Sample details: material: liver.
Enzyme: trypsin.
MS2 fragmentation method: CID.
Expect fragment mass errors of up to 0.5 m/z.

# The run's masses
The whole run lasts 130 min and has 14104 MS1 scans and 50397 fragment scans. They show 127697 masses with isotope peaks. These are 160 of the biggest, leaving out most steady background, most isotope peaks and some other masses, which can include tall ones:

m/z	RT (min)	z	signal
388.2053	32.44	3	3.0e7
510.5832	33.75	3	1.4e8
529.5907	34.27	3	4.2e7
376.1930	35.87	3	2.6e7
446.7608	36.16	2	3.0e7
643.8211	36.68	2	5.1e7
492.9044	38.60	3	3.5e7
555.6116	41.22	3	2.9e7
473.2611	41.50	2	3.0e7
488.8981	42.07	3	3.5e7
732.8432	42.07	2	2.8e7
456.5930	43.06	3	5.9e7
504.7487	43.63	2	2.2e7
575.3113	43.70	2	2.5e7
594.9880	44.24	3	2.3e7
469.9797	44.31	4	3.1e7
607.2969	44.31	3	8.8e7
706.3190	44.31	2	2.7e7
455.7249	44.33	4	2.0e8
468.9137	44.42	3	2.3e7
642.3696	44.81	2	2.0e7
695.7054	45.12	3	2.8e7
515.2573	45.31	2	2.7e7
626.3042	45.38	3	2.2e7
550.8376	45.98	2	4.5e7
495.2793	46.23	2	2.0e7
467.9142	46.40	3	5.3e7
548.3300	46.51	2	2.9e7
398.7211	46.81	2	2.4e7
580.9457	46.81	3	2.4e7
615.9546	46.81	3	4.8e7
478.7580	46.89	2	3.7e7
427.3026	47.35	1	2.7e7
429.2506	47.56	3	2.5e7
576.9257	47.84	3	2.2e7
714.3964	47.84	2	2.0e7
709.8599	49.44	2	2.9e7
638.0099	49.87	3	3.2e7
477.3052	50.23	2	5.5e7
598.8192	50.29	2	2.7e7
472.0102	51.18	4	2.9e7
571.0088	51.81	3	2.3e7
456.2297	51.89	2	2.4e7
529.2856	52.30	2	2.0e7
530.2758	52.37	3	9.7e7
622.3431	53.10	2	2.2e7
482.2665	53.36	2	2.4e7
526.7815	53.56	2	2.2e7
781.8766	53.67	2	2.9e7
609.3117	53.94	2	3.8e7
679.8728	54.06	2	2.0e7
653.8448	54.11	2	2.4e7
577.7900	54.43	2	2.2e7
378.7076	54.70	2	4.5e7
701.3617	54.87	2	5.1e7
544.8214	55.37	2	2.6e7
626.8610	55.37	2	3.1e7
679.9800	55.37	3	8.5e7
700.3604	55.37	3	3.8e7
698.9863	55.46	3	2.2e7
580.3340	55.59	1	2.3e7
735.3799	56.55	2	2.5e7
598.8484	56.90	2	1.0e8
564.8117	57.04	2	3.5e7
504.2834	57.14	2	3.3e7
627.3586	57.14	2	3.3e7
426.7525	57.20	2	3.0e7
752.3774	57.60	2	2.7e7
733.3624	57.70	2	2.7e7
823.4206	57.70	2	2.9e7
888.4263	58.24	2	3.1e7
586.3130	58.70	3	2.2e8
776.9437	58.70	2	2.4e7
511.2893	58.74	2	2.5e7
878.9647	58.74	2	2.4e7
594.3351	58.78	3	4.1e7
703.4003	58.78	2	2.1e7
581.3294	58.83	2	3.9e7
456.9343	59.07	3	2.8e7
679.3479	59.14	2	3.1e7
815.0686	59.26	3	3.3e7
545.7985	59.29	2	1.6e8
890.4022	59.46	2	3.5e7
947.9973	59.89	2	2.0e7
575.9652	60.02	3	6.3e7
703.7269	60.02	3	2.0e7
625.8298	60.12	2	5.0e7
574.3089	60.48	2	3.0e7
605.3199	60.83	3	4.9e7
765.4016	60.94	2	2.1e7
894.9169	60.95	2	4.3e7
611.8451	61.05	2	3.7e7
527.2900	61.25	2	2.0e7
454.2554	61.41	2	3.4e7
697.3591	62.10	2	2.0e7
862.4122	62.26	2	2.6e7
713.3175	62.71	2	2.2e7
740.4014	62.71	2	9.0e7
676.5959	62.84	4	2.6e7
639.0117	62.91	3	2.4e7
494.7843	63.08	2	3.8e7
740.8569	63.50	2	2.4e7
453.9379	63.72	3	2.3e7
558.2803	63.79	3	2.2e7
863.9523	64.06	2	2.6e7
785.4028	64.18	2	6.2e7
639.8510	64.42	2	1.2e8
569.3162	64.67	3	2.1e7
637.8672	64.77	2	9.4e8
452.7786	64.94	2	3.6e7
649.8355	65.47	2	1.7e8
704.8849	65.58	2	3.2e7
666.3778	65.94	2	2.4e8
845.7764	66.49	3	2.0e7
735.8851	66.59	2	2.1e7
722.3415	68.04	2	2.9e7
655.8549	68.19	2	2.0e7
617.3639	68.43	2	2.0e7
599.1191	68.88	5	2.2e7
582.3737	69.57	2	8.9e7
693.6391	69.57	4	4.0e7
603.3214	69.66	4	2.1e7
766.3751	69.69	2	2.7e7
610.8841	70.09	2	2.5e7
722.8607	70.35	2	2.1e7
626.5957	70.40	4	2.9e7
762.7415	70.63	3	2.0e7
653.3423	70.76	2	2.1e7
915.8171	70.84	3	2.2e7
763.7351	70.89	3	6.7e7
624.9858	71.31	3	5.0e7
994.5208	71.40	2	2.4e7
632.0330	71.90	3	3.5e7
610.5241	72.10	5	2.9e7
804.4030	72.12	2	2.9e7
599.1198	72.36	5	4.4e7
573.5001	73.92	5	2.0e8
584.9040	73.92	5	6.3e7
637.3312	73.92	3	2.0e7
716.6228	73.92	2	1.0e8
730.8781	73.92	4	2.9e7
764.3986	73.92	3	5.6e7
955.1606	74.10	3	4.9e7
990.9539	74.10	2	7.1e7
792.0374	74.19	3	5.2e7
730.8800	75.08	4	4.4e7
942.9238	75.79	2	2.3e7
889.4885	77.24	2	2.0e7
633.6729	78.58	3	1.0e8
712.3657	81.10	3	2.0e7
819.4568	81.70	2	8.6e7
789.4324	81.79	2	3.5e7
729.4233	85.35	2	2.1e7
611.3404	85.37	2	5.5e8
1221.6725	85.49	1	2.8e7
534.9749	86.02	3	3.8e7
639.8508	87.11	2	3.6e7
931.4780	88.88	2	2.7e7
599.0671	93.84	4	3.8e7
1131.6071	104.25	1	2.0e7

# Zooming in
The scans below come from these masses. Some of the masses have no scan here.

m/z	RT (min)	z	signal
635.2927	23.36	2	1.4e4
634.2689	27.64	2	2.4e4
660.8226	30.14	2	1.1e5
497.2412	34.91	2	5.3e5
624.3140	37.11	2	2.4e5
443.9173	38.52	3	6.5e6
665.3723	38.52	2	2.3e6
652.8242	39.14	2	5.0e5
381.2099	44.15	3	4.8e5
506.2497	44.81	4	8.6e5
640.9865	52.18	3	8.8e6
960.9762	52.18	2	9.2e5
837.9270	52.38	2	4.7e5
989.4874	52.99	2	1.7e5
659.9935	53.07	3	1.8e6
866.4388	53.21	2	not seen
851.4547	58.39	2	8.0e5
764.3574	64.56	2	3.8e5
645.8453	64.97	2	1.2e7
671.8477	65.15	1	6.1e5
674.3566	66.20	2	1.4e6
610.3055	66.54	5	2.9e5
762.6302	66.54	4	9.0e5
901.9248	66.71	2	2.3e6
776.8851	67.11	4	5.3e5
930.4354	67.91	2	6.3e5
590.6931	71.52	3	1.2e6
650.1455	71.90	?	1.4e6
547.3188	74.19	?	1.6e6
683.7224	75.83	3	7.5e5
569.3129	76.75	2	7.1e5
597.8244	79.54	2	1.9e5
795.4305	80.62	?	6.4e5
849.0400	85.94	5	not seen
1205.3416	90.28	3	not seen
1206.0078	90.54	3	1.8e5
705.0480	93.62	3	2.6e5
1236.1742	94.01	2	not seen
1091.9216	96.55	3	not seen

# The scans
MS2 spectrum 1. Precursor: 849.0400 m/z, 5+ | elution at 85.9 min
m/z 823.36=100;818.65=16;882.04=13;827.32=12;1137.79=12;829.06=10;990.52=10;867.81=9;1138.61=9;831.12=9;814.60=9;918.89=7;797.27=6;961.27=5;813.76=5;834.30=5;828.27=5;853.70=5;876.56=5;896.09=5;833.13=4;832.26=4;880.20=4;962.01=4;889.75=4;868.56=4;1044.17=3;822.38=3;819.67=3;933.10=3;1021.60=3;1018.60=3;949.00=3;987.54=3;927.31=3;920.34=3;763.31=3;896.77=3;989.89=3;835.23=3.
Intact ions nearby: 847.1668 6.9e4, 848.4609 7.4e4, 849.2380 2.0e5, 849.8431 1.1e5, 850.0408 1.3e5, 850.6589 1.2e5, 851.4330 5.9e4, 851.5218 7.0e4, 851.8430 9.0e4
Possible sequences: unknown

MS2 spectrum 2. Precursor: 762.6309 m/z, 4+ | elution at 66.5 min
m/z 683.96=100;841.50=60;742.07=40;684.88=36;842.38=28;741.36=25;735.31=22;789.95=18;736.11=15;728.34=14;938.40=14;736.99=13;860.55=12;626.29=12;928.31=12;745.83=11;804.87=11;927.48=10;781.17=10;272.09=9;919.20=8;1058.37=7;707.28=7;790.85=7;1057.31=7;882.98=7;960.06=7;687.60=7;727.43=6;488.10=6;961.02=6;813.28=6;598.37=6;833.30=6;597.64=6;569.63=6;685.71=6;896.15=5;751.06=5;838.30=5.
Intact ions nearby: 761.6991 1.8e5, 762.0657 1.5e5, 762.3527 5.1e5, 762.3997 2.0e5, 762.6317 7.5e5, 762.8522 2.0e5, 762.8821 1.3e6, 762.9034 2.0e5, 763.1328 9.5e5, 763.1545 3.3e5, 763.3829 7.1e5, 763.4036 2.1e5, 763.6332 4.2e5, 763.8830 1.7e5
Possible sequences: {"RREIENLILNDPDFQHEDYNFLTR": 0.90}
Fragment ions: y6 813.28, y7 928.31, y8 1057.31, y9 2+ 597.64, y11 2+ 735.31, y13 2+ 841.50, b10 2+ 626.29, b11 2+ 683.96, b13 2+ 789.95, b15 2+ 927.48, b18 3+ 745.83

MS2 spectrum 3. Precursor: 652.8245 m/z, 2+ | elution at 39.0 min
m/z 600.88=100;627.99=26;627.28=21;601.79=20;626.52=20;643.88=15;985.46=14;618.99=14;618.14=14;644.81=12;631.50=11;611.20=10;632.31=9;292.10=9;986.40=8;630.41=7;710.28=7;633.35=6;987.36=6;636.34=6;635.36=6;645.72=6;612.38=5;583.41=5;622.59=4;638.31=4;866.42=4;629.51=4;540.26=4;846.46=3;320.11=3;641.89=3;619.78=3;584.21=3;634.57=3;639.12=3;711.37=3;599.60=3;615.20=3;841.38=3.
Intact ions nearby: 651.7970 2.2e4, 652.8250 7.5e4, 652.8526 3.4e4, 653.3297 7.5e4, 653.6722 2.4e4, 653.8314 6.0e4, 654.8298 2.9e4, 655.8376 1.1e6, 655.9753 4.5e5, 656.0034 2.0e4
Possible sequences: {"(cam)-YVGSMVADIHR": 0.35}
Fragment ions: y4 540.26, y5 611.20, y6 710.28, y7 841.38, y9 985.46, b2 320.11, a2 292.10, parent-H2O 2+ 643.88, y5 iso1 612.38, y6 iso1 711.37, y9 iso1 986.40

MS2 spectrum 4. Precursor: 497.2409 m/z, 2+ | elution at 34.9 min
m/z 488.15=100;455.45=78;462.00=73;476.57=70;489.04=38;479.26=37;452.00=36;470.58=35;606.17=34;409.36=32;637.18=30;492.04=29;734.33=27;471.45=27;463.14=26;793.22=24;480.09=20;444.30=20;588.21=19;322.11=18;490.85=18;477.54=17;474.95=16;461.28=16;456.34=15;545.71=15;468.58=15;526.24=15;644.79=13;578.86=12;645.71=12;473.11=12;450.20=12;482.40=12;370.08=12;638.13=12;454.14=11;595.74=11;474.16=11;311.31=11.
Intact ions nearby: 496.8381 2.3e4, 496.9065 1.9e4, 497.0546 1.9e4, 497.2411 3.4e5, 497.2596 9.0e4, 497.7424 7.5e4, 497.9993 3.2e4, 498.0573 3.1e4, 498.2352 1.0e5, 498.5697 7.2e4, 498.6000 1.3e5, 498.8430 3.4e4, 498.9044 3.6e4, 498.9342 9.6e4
Possible sequences: {"D(cam)SQGNLFR": 0.15, "(cam)-DSQGNLFR": 0.10}
These differ only in where the modification sits.
Fragment ions for the first candidate: y2 322.11, y5 606.17, y6 734.33, b3-H2O 370.08, parent-H2O 2+ 488.15

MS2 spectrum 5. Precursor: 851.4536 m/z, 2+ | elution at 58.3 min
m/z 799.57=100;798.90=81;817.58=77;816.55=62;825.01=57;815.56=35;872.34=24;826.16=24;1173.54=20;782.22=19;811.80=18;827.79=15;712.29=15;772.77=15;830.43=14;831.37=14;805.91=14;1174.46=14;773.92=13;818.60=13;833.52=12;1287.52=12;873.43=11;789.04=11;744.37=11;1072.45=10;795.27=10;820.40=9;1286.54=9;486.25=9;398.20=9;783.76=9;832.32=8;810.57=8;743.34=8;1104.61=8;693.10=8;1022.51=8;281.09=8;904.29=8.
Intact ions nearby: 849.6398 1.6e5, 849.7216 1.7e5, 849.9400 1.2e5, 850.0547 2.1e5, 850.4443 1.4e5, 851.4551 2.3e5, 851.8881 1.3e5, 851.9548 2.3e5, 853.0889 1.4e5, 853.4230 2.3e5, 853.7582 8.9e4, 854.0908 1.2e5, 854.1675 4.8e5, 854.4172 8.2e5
Possible sequences: {"(cam)-GTTVITSLSSVLHDSK": 0.25}
Fragment ions: y4 486.25, y8 872.34, y10 1072.45, y11 1173.54, y12 1286.54, b8 830.43, b4-H2O 398.20, y8 iso1 873.43, y11 iso1 1174.46

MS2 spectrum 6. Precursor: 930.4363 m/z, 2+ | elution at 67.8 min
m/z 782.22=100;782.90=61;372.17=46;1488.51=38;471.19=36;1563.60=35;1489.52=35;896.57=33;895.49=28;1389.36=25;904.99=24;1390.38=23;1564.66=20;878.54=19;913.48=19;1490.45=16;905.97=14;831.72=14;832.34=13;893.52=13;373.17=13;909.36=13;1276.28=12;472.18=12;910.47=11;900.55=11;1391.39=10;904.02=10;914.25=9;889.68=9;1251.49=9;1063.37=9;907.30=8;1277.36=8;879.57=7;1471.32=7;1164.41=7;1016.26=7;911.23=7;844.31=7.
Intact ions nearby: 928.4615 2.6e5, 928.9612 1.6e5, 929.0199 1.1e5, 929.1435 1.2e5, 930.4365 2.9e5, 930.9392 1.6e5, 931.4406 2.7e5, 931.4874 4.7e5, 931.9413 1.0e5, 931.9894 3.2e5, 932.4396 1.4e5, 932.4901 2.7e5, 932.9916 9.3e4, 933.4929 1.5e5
Possible sequences: {"(cam)-C(cam)FYNSDGDFLIVPQK": 0.35}
Fragment ions: y3 372.17, y4 471.19, b8 1016.26, b10 1276.28, b11 1389.36, b12 1488.51, b12-NH3 1471.32, y3 iso1 373.17, y4 iso1 472.18, b10 iso1 1277.36, b11 iso1 1390.38, b12 iso1 1489.52

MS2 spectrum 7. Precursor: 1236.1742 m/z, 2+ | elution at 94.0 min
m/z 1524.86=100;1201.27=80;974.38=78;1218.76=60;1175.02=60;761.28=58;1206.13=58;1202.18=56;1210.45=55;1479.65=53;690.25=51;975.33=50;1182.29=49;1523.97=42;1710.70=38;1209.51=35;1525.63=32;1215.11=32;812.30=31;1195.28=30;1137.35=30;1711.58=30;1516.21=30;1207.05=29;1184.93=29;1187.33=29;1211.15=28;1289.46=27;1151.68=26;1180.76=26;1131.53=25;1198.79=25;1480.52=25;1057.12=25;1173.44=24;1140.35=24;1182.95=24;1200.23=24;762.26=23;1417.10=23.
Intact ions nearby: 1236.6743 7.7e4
Possible sequences: {"(cam)-IISLSQLLQEDSLNVADLSSLR": 0.40}
Fragment ions: y6 690.25, y7 761.28, y9 974.38, y12 1289.46, b7 812.30, b15 1710.70, b13-H2O 1479.65, y7 iso1 762.26, y9 iso1 975.33, b13-H2O iso1 1480.52, b15 iso1 1711.58

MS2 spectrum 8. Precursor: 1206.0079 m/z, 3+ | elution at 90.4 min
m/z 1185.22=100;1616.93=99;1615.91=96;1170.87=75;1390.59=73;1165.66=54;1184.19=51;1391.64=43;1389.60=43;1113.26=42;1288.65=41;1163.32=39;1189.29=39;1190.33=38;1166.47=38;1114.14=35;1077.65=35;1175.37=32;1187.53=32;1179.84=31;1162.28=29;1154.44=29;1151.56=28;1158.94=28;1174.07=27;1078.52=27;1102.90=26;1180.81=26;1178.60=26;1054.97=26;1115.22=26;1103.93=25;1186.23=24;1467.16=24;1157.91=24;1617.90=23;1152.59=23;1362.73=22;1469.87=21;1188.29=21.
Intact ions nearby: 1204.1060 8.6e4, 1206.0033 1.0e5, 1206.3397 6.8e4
Possible sequences: unidentified

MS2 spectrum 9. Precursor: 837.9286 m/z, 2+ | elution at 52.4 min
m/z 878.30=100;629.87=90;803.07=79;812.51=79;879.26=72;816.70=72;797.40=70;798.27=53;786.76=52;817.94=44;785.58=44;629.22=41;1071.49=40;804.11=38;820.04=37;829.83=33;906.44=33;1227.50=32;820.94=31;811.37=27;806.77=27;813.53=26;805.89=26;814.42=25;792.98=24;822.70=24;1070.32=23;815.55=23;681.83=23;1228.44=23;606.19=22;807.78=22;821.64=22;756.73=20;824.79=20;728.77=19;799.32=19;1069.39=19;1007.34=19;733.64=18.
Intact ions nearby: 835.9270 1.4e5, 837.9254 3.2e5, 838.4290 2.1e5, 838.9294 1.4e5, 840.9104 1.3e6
Possible sequences: {"RLYATTSLYSAWDK": 0.90}
Fragment ions: y5 606.19, y9 1070.32, b8 906.44, b9 1069.39, b11 1227.50, b11 iso1 1228.44

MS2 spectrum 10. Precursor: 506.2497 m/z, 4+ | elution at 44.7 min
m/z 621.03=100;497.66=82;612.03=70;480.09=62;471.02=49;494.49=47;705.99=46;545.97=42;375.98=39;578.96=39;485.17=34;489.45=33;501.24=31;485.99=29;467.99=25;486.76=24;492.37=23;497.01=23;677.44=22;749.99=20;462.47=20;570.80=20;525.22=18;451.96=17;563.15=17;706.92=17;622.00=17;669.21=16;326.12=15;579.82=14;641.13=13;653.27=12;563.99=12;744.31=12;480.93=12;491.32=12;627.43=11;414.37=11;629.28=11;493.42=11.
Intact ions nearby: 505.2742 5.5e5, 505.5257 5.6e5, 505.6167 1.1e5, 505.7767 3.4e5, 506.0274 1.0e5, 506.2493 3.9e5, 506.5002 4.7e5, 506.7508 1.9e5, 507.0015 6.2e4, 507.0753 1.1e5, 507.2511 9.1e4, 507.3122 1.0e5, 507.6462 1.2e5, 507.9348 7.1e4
Possible sequences: {"HGSWGSGLDMH(cam)TKPWIR": 0.50, "HGSWGSGLDMHTK(cam)PWIR": 0.15}
These differ only in where the modification sits.
Fragment ions for the first candidate: y7 2+ 497.66, y8 2+ 563.15, y8 3+ 375.98, y9 2+ 621.03, y10 2+ 677.44, y10 3+ 451.96, y11 2+ 705.99, y11 3+ 471.02, b4 467.99, b5 525.22, b7 669.21, b15 3+ 578.96, b12-H2O 2+ 653.27, b6 or b11 2+ 612.03

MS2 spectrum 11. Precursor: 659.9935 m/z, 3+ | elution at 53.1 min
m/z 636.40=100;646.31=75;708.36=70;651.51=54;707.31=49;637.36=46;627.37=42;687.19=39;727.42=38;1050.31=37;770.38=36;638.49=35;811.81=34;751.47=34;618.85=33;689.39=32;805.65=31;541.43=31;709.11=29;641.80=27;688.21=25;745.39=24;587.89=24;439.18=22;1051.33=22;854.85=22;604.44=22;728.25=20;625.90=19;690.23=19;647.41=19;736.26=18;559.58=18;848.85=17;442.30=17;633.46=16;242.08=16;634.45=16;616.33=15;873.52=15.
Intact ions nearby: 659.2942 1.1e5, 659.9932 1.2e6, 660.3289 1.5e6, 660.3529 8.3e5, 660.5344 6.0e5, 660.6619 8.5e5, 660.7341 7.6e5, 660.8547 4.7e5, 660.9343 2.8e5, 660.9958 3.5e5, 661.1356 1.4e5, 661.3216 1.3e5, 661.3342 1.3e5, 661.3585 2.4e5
Possible sequences: {"(cam)-IHGQTIPSDGDIFTYTR": 0.25, "IH(cam)GQTIPSDGDIFTYTR": 0.05}
These differ only in where the modification sits.
Fragment ions for the first candidate: y3 439.18, y5 687.19, y10 2+ 587.89, y11 2+ 636.40, b6 707.31, b12 2+ 646.31, b14 2+ 770.38, b6-H2O 689.39, b6-H2O iso1 690.23

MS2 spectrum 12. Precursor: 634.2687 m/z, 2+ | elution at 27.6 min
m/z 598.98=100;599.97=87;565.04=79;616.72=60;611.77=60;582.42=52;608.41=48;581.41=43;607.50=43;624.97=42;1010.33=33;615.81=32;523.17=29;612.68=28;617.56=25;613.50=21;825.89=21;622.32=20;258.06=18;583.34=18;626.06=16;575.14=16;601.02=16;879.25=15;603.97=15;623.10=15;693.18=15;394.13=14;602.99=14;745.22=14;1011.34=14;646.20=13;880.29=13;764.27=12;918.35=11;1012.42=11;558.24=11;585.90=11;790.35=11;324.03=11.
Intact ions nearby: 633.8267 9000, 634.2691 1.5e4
Possible sequences: {"(cam)-AEMDAAVESC(cam)K": 0.35, "AE(cam)MDAAVESC(cam)K": 0.30}
These differ only in where the modification sits.
Fragment ions for the first candidate: y3 394.13, y4 523.17, y5 622.32, y6 693.18, y7 764.27, y8 879.25, y9 1010.33, b2 258.06, b5 575.14, b6 646.20, b7 745.22, parent-H2O 2+ 624.97, y9 iso1 1011.34

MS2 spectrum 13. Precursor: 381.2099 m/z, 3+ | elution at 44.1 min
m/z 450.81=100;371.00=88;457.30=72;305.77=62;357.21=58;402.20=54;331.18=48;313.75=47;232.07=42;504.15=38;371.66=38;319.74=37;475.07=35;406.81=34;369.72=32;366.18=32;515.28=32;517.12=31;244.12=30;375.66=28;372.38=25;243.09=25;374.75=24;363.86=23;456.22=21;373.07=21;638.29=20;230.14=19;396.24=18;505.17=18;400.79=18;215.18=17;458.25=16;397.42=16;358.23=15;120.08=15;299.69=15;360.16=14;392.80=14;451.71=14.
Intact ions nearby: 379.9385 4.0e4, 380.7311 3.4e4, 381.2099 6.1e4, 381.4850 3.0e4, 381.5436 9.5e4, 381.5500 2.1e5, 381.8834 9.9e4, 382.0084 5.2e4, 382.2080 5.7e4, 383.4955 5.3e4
Possible sequences: {"(cam)-FRNYFIPK": 0.40}
Fragment ions: y2 244.12, y3 357.21, y4 504.15, b3 475.07, b4 638.29, b4 2+ 319.74, imm. F 120.08, y3 iso1 358.23

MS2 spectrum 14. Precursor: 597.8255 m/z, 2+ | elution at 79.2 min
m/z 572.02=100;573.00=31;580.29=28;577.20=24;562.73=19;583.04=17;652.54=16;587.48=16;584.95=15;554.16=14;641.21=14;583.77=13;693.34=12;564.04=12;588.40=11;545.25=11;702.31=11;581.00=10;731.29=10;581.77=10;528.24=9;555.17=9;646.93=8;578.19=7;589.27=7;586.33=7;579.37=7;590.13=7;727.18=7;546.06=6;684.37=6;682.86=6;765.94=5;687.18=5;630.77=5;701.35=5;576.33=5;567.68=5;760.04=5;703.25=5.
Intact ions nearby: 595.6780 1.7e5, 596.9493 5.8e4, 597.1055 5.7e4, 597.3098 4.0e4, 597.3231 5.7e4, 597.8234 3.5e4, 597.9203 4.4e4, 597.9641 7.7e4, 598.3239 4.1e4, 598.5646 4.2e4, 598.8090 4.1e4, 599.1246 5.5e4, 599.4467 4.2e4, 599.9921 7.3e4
Possible sequences: no peptide assigned

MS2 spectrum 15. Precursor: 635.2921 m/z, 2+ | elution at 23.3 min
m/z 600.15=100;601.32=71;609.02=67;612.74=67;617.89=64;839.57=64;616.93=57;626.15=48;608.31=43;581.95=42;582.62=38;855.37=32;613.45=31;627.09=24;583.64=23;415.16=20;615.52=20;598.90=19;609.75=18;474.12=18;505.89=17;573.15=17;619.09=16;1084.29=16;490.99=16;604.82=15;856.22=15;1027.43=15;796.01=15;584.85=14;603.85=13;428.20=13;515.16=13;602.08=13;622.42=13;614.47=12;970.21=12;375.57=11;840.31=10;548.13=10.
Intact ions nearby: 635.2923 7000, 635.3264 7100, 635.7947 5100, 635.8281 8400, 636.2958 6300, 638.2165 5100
Possible sequences: unidentified

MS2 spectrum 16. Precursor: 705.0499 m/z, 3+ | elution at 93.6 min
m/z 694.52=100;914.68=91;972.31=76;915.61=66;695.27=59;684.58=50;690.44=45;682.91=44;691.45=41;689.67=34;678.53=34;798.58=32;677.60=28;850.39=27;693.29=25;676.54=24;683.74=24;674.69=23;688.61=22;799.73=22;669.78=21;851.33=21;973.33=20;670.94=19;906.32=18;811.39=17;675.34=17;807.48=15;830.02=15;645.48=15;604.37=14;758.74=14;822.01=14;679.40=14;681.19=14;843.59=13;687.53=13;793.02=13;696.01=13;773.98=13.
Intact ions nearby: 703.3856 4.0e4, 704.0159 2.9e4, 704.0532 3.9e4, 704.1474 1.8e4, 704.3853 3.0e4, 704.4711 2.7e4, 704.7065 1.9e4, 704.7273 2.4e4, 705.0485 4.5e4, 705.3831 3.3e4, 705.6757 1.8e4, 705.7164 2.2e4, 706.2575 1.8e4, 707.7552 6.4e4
Possible sequences: {"(cam)-LDQDTVFALANYILFKGK": 0.30}
Fragment ions: y14 2+ 793.02, y16 2+ 914.68, y17 2+ 972.31, y15 2+ or y7-H2O 850.39

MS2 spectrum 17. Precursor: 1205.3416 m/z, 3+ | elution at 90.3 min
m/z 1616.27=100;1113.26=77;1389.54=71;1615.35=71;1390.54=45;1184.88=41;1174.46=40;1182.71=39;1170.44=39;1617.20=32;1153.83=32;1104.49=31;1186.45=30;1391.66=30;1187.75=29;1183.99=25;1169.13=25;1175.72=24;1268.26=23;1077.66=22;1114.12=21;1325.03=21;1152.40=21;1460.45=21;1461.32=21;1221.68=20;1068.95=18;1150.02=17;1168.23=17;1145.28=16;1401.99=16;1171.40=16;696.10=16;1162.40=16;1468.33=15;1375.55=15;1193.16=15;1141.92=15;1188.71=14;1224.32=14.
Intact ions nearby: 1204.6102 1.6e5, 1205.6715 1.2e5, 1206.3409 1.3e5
Possible sequences: {"LTAVPLSALVDEPVHIQVTGLAPFQVVC(cam)LQASLK": 0.60}
Fragment ions: y24 2+ 1325.03, y30 2+ 1615.35, b22 2+ 1113.26, b21 2+ or y30 3+ 1077.66, y12 or b27-H2O 2+ 1389.54

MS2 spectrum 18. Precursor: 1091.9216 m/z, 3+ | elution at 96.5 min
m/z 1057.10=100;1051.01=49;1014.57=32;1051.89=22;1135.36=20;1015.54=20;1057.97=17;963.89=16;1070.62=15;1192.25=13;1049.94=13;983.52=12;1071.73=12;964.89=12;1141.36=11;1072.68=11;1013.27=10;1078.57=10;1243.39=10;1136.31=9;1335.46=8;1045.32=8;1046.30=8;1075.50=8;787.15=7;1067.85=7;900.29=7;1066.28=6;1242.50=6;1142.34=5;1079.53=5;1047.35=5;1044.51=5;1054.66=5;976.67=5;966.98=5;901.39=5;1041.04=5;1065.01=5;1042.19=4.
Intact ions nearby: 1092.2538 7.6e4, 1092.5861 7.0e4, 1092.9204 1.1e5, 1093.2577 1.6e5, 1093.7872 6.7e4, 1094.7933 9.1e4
Possible sequences: {"TAVEVASEILQTPVTMTD(cam)LFSPVSIWLLR": 0.15, "TAVEVASEILQTPVTM(cam)TDLFSPVSIWLLR": 0.15, "(cam)-TAVEVASEILQTPVTMTDLFSPVSIWLLR": 0.05}
These differ only in where the modification sits.
Fragment ions for the first candidate: y8 983.52, y9 1070.62, b9 900.29, b10 1013.27, b11 1141.36, b12 1242.50, b9 iso1 901.39, y9 iso1 1071.73, b11 iso1 1142.34

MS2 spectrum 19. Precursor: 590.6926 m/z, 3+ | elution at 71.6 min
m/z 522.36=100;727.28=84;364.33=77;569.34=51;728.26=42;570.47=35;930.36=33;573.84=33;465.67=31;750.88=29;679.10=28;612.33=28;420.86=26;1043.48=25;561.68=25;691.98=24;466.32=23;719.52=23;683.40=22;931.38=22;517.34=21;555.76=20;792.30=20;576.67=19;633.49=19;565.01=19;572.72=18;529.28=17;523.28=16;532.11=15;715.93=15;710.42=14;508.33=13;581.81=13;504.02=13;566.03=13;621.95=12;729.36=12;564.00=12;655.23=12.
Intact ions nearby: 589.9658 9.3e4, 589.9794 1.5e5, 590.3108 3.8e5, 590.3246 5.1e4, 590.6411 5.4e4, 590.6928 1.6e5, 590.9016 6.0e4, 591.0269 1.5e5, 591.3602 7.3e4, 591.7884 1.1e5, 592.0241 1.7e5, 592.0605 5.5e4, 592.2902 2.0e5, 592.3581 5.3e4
Possible sequences: {"(cam)-LLHPLGIELPLQTLR": 0.25, "LLH(cam)PLGIELPLQTLR": 0.05}
These differ only in where the modification sits.
Fragment ions for the first candidate: y6 727.28, y6 2+ 364.33, y7 2+ 420.86, b8 930.36, b8 2+ 465.67, b9 1043.48, b9 2+ 522.36, y6 iso1 728.26, b8 iso1 931.38

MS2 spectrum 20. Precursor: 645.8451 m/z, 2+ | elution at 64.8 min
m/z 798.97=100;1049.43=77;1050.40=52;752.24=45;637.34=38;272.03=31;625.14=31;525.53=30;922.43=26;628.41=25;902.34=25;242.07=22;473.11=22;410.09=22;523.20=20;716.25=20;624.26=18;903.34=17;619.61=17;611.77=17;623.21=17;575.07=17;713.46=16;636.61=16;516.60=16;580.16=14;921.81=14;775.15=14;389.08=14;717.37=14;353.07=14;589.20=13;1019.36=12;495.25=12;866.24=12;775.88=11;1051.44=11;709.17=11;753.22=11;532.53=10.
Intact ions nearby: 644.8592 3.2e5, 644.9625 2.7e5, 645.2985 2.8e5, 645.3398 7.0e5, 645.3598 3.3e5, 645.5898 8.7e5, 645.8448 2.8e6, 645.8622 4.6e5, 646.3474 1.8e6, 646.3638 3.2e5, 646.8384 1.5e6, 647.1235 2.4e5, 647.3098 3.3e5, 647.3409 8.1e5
Possible sequences: {"LQFWTETLPR": 0.99}
Fragment ions: y2 272.03, y6 716.25, y7 902.34, y8 1049.43, y8 2+ 525.53, y9 2+ 589.20, b2 242.07, b3 389.08, b4 575.07, b8 1019.36, parent-H2O 2+ 636.61, y7 iso1 903.34, y8 iso1 1050.40

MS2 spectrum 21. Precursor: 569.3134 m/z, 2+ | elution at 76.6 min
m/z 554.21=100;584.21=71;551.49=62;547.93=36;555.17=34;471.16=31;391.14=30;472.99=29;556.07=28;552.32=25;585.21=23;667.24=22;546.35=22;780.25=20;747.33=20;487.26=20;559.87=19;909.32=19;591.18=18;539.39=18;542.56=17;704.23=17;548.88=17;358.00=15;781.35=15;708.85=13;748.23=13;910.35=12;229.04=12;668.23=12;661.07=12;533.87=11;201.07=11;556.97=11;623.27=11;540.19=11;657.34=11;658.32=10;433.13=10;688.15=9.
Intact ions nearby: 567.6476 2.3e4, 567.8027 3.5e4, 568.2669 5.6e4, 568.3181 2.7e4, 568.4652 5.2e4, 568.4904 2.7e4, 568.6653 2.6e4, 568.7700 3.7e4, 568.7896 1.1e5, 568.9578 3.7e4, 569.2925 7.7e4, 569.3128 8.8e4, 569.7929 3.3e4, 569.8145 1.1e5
Possible sequences: {"DLELLYPFK": 0.99}
Fragment ions: y3 391.14, y4 554.21, y5 667.24, y6 780.25, y7 909.32, b2 229.04, b3 358.00, b4 471.16, b5 584.21, b6 747.33, a2 201.07, y4 iso1 555.17, b5 iso1 585.21, y5 iso1 668.23, y7 iso1 910.35

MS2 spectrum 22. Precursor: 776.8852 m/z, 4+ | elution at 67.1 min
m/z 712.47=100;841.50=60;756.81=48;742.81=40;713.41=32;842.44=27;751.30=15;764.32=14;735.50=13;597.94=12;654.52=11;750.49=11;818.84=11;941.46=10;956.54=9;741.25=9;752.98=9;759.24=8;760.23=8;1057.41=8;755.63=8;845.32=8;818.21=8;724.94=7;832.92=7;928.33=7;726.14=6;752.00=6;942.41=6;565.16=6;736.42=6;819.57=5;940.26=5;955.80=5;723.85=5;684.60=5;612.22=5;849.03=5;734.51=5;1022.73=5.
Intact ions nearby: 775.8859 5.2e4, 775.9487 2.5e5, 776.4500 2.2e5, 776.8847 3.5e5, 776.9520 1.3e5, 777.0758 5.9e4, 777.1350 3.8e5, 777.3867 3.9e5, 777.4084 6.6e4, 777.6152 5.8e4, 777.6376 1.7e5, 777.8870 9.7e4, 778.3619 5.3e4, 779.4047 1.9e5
Against scan 2, this peptide measures about 57.02 Da heavier. The peaks in common include that scan's y7, y8, y11 2+ and y13 2+. Shifted by that mass, divided by the ion's charge: that scan's b11 2+ to 712.47, b13 2+ to 818.84.
Possible sequences: {"(cam)-RREIENLILNDPDFQHEDYNFLTR": 0.70}
Fragment ions: y7 928.33, y8 1057.41, y11 2+ 735.50, y13 2+ 841.50, b4 612.22, b5 741.25, b11 2+ 712.47, b13 2+ 818.84, b9 2+ or y9 2+ 597.94

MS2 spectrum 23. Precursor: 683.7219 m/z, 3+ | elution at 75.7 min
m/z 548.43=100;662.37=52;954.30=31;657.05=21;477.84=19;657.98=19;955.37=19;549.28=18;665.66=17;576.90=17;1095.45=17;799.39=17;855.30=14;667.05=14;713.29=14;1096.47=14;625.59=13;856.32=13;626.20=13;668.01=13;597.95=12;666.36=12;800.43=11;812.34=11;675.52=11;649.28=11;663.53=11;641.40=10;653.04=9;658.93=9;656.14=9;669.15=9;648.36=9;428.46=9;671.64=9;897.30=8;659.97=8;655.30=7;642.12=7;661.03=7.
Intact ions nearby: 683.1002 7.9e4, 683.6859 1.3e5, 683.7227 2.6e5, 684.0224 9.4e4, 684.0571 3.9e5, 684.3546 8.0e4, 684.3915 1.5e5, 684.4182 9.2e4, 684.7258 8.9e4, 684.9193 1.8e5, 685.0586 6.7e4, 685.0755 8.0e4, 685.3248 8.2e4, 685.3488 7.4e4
Possible sequences: {"KKPSDTAKPAAPGGGRAAQLK": 0.90}
Fragment ions: y10 954.30, y10 2+ 477.84, y19 2+ 897.30, b6 657.05, b11 1095.45, b11 2+ 548.43, b13 2+ 625.59, y10 iso1 955.37

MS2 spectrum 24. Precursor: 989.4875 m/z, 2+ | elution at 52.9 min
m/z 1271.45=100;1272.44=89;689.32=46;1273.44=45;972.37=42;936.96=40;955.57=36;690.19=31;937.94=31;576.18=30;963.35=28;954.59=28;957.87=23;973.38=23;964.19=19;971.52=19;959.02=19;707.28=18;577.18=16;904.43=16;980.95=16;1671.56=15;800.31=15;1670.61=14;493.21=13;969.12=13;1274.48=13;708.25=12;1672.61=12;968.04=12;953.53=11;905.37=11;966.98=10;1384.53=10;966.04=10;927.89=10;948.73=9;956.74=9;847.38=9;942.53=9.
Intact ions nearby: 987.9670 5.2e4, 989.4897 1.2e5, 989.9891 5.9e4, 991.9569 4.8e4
Possible sequences: {"(cam)-IHGQTIPSDGDIFTYTR": 0.40}
Fragment ions: y6 800.31, y8 972.37, y11 1271.45, y12 1384.53, y15 1670.61, y16 2+ 904.43, b4 493.21, b6 707.28, b5-H2O 576.18, b6-H2O 689.32, y8 iso1 973.38, y11 iso1 1272.44, y15 iso1 1671.56

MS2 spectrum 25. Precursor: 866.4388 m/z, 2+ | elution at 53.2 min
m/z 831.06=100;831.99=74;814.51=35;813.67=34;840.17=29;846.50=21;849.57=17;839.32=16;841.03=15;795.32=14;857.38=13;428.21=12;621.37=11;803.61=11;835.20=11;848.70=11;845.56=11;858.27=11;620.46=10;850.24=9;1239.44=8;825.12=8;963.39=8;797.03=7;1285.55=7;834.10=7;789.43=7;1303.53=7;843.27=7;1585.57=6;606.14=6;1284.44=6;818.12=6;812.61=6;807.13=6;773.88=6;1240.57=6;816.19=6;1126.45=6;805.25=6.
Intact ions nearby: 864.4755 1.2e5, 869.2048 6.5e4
Possible sequences: no peptide assigned

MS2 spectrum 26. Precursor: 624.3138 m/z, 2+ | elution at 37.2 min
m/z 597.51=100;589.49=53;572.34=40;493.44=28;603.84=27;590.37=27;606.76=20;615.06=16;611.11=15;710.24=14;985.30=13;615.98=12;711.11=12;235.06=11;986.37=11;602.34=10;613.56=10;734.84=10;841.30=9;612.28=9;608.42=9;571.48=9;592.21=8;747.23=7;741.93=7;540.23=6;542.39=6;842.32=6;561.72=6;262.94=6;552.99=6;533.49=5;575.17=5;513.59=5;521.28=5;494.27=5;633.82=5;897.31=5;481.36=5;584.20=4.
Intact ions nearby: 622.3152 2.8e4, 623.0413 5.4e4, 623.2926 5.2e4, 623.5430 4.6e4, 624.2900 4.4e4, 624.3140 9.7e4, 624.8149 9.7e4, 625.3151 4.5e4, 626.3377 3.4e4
Possible sequences: {"YVGSMVADIHR": 0.99}
Fragment ions: y4 540.23, y5 611.11, y6 710.24, y7 841.30, y9 985.30, y9 2+ 493.44, b2 262.94, a2 235.06, parent-H2O 2+ 615.06, y7 iso1 842.32

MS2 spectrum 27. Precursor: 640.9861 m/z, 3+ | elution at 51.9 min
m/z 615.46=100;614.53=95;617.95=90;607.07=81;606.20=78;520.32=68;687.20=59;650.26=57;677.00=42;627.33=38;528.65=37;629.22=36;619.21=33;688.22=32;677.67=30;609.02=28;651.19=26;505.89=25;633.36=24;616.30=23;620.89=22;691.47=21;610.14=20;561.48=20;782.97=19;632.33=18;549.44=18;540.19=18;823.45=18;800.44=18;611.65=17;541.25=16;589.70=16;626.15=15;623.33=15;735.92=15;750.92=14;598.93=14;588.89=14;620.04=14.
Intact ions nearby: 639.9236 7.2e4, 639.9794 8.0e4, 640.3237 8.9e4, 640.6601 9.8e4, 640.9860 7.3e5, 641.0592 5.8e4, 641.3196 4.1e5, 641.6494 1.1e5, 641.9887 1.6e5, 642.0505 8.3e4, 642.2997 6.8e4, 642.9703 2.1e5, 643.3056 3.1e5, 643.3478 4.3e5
Possible sequences: {"IHGQTIPSDGDIFTYTR": 0.90}
Fragment ions: y4 540.19, y5 687.20, y6 800.44, b6 650.26, b11 2+ 561.48, b12 2+ 617.95, b13 2+ 691.47, b15 2+ 823.45, b6-H2O 632.33, b6-NH3 633.36, b6 iso1 651.19, y5 iso1 688.22

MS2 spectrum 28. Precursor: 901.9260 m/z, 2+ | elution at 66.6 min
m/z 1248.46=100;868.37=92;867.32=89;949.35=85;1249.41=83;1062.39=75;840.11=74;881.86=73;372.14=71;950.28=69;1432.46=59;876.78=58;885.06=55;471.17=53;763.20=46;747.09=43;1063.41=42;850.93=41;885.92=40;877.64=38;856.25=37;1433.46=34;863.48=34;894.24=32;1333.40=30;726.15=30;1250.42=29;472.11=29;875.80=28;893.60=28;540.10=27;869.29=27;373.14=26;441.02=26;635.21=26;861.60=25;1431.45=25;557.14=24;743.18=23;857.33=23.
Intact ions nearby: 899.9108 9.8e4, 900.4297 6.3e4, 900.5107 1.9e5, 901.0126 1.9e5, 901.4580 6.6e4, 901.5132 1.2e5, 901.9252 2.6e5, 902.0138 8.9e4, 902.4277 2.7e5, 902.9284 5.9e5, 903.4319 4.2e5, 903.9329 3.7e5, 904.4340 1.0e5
Possible sequences: {"C(cam)FYNSDGDFLIVPQK": 0.60}
Fragment ions: y3 372.14, b12 1431.45, a4 557.14, y4 or b3 471.17, y3 iso1 373.14

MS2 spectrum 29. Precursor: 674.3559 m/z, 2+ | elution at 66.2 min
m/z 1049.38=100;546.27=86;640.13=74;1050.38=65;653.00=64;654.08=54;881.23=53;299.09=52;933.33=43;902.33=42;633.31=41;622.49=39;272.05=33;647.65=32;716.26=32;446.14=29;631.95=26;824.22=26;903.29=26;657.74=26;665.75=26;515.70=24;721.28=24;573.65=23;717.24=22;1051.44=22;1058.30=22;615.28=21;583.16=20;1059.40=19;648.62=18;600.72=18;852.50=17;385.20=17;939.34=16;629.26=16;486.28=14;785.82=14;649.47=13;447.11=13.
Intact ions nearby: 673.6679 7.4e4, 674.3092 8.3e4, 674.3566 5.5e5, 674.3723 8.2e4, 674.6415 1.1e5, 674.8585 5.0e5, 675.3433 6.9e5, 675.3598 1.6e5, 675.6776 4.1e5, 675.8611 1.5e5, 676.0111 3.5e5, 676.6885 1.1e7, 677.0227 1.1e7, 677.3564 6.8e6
Compared with scan 20, this peptide measures about 57.02 Da heavier. Shared peaks include scan 20's y2, y6, y7 and y8. Moved by the same mass: scan 20's b2 to 299.09, b3 to 446.14.
Possible sequences: {"(cam)-LQFWTETLPR": 0.50}
Fragment ions: y2 272.05, y3 385.20, y4 486.28, y5 615.28, y6 716.26, y7 902.33, y8 1049.38, b2 299.09, b3 446.14, y7 iso1 903.29, y8 iso1 1050.38

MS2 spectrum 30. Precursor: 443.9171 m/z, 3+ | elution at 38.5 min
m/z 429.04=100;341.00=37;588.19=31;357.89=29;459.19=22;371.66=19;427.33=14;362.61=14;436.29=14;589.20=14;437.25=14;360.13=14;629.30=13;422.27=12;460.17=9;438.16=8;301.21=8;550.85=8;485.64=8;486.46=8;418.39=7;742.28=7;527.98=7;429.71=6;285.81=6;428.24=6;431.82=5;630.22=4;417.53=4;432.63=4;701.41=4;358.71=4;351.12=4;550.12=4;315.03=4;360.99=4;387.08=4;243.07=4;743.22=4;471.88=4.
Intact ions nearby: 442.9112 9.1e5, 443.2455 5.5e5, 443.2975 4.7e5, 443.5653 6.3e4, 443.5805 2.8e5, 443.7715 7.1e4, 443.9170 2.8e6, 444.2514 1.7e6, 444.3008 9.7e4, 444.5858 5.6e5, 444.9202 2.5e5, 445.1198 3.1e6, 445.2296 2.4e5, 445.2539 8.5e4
Possible sequences: {"TERELLEVVNK": 0.99}
Fragment ions: y3 360.13, y4 459.19, y5 588.19, y6 701.41, y6 2+ 351.12, b3 387.08, b5 629.30, b5 2+ 315.03, b6 742.28, b6 2+ 371.66, b7 2+ 436.29, b8 2+ 485.64, y2-H2O 243.07, b6-H2O 2+ 362.61, b7-H2O 2+ 427.33, y3 iso1 360.99, y4 iso1 460.17, y5 iso1 589.20, b5 iso1 630.22, b6 iso1 743.22

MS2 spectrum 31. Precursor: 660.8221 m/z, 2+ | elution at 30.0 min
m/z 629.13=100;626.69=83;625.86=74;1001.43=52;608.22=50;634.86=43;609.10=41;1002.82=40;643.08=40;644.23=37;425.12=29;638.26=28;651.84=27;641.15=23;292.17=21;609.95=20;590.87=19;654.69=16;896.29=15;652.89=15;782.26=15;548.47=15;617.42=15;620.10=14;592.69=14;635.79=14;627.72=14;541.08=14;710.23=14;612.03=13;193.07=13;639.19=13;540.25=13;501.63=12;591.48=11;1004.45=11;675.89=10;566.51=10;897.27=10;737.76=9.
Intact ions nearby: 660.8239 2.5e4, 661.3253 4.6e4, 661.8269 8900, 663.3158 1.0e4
Possible sequences: {"(cam)-YVGSM(ox)VADIHR": 0.35}
Fragment ions: y3 425.12, y4 540.25, y9 1001.43, b8 896.29, a1 193.07, a2 292.17, y6 or b6 710.23, parent-H2O 2+ 651.84, b8 iso1 897.27

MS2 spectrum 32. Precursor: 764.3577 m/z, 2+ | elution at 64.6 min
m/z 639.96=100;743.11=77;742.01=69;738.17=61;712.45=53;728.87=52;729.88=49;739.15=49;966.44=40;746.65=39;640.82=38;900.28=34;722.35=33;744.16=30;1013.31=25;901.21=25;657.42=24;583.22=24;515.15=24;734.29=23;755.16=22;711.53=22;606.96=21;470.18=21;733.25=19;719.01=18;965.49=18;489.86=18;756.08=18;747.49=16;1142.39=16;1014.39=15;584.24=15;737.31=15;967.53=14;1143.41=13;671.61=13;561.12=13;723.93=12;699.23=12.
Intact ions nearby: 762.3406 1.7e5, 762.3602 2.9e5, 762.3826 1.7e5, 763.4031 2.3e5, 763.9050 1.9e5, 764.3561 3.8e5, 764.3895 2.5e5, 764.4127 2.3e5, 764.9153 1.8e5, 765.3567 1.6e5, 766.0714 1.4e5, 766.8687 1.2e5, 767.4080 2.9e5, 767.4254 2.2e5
Possible sequences: {"(cam)-TGGLEIDSDFGGFR": 0.35}
Fragment ions: y5 583.22, y8 900.28, y9 1013.31, y10 1142.39, b5 515.15, parent-H2O 2+ 755.16, y8 iso1 901.21, y9 iso1 1014.39, y10 iso1 1143.41

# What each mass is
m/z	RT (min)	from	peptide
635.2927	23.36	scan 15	unknown
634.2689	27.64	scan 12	(cam)-AEMDAAVESC(cam)K (only a guess)
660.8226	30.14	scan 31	(cam)-YVGSM(ox)VADIHR (only a guess)
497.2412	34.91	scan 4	D(cam)SQGNLFR (only a guess)
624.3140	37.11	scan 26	YVGSMVADIHR
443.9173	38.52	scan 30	TERELLEVVNK
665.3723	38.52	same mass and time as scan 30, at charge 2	TERELLEVVNK
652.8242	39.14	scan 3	(cam)-YVGSMVADIHR (only a guess)
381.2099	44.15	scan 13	(cam)-FRNYFIPK (only a guess)
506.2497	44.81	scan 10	HGSWGSGLDMH(cam)TKPWIR (uncertain)
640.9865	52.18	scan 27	IHGQTIPSDGDIFTYTR
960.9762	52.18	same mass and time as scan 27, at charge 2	IHGQTIPSDGDIFTYTR
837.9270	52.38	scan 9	RLYATTSLYSAWDK
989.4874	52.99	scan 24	(cam)-IHGQTIPSDGDIFTYTR (only a guess)
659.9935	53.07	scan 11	(cam)-IHGQTIPSDGDIFTYTR (only a guess)
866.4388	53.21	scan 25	unknown
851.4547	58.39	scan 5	(cam)-GTTVITSLSSVLHDSK (only a guess)
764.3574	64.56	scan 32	(cam)-TGGLEIDSDFGGFR (only a guess)
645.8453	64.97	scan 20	LQFWTETLPR
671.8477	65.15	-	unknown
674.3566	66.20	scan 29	(cam)-LQFWTETLPR (uncertain)
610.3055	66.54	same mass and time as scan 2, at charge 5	RREIENLILNDPDFQHEDYNFLTR
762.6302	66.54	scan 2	RREIENLILNDPDFQHEDYNFLTR
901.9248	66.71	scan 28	C(cam)FYNSDGDFLIVPQK (uncertain)
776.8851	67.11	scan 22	(cam)-RREIENLILNDPDFQHEDYNFLTR (uncertain)
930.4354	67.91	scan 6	(cam)-C(cam)FYNSDGDFLIVPQK (only a guess)
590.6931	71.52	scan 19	(cam)-LLHPLGIELPLQTLR (only a guess)
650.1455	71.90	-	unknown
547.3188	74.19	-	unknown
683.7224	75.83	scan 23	KKPSDTAKPAAPGGGRAAQLK
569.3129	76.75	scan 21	DLELLYPFK
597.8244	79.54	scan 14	unknown
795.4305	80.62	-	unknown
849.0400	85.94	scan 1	unknown
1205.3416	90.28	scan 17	LTAVPLSALVDEPVHIQVTGLAPFQVVC(cam)LQASLK (uncertain)
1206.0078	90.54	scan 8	unknown
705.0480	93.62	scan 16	(cam)-LDQDTVFALANYILFKGK (only a guess)
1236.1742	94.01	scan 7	(cam)-IISLSQLLQEDSLNVADLSSLR (only a guess)
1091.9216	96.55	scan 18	TAVEVASEILQTPVTMTD(cam)LFSPVSIWLLR (only a guess)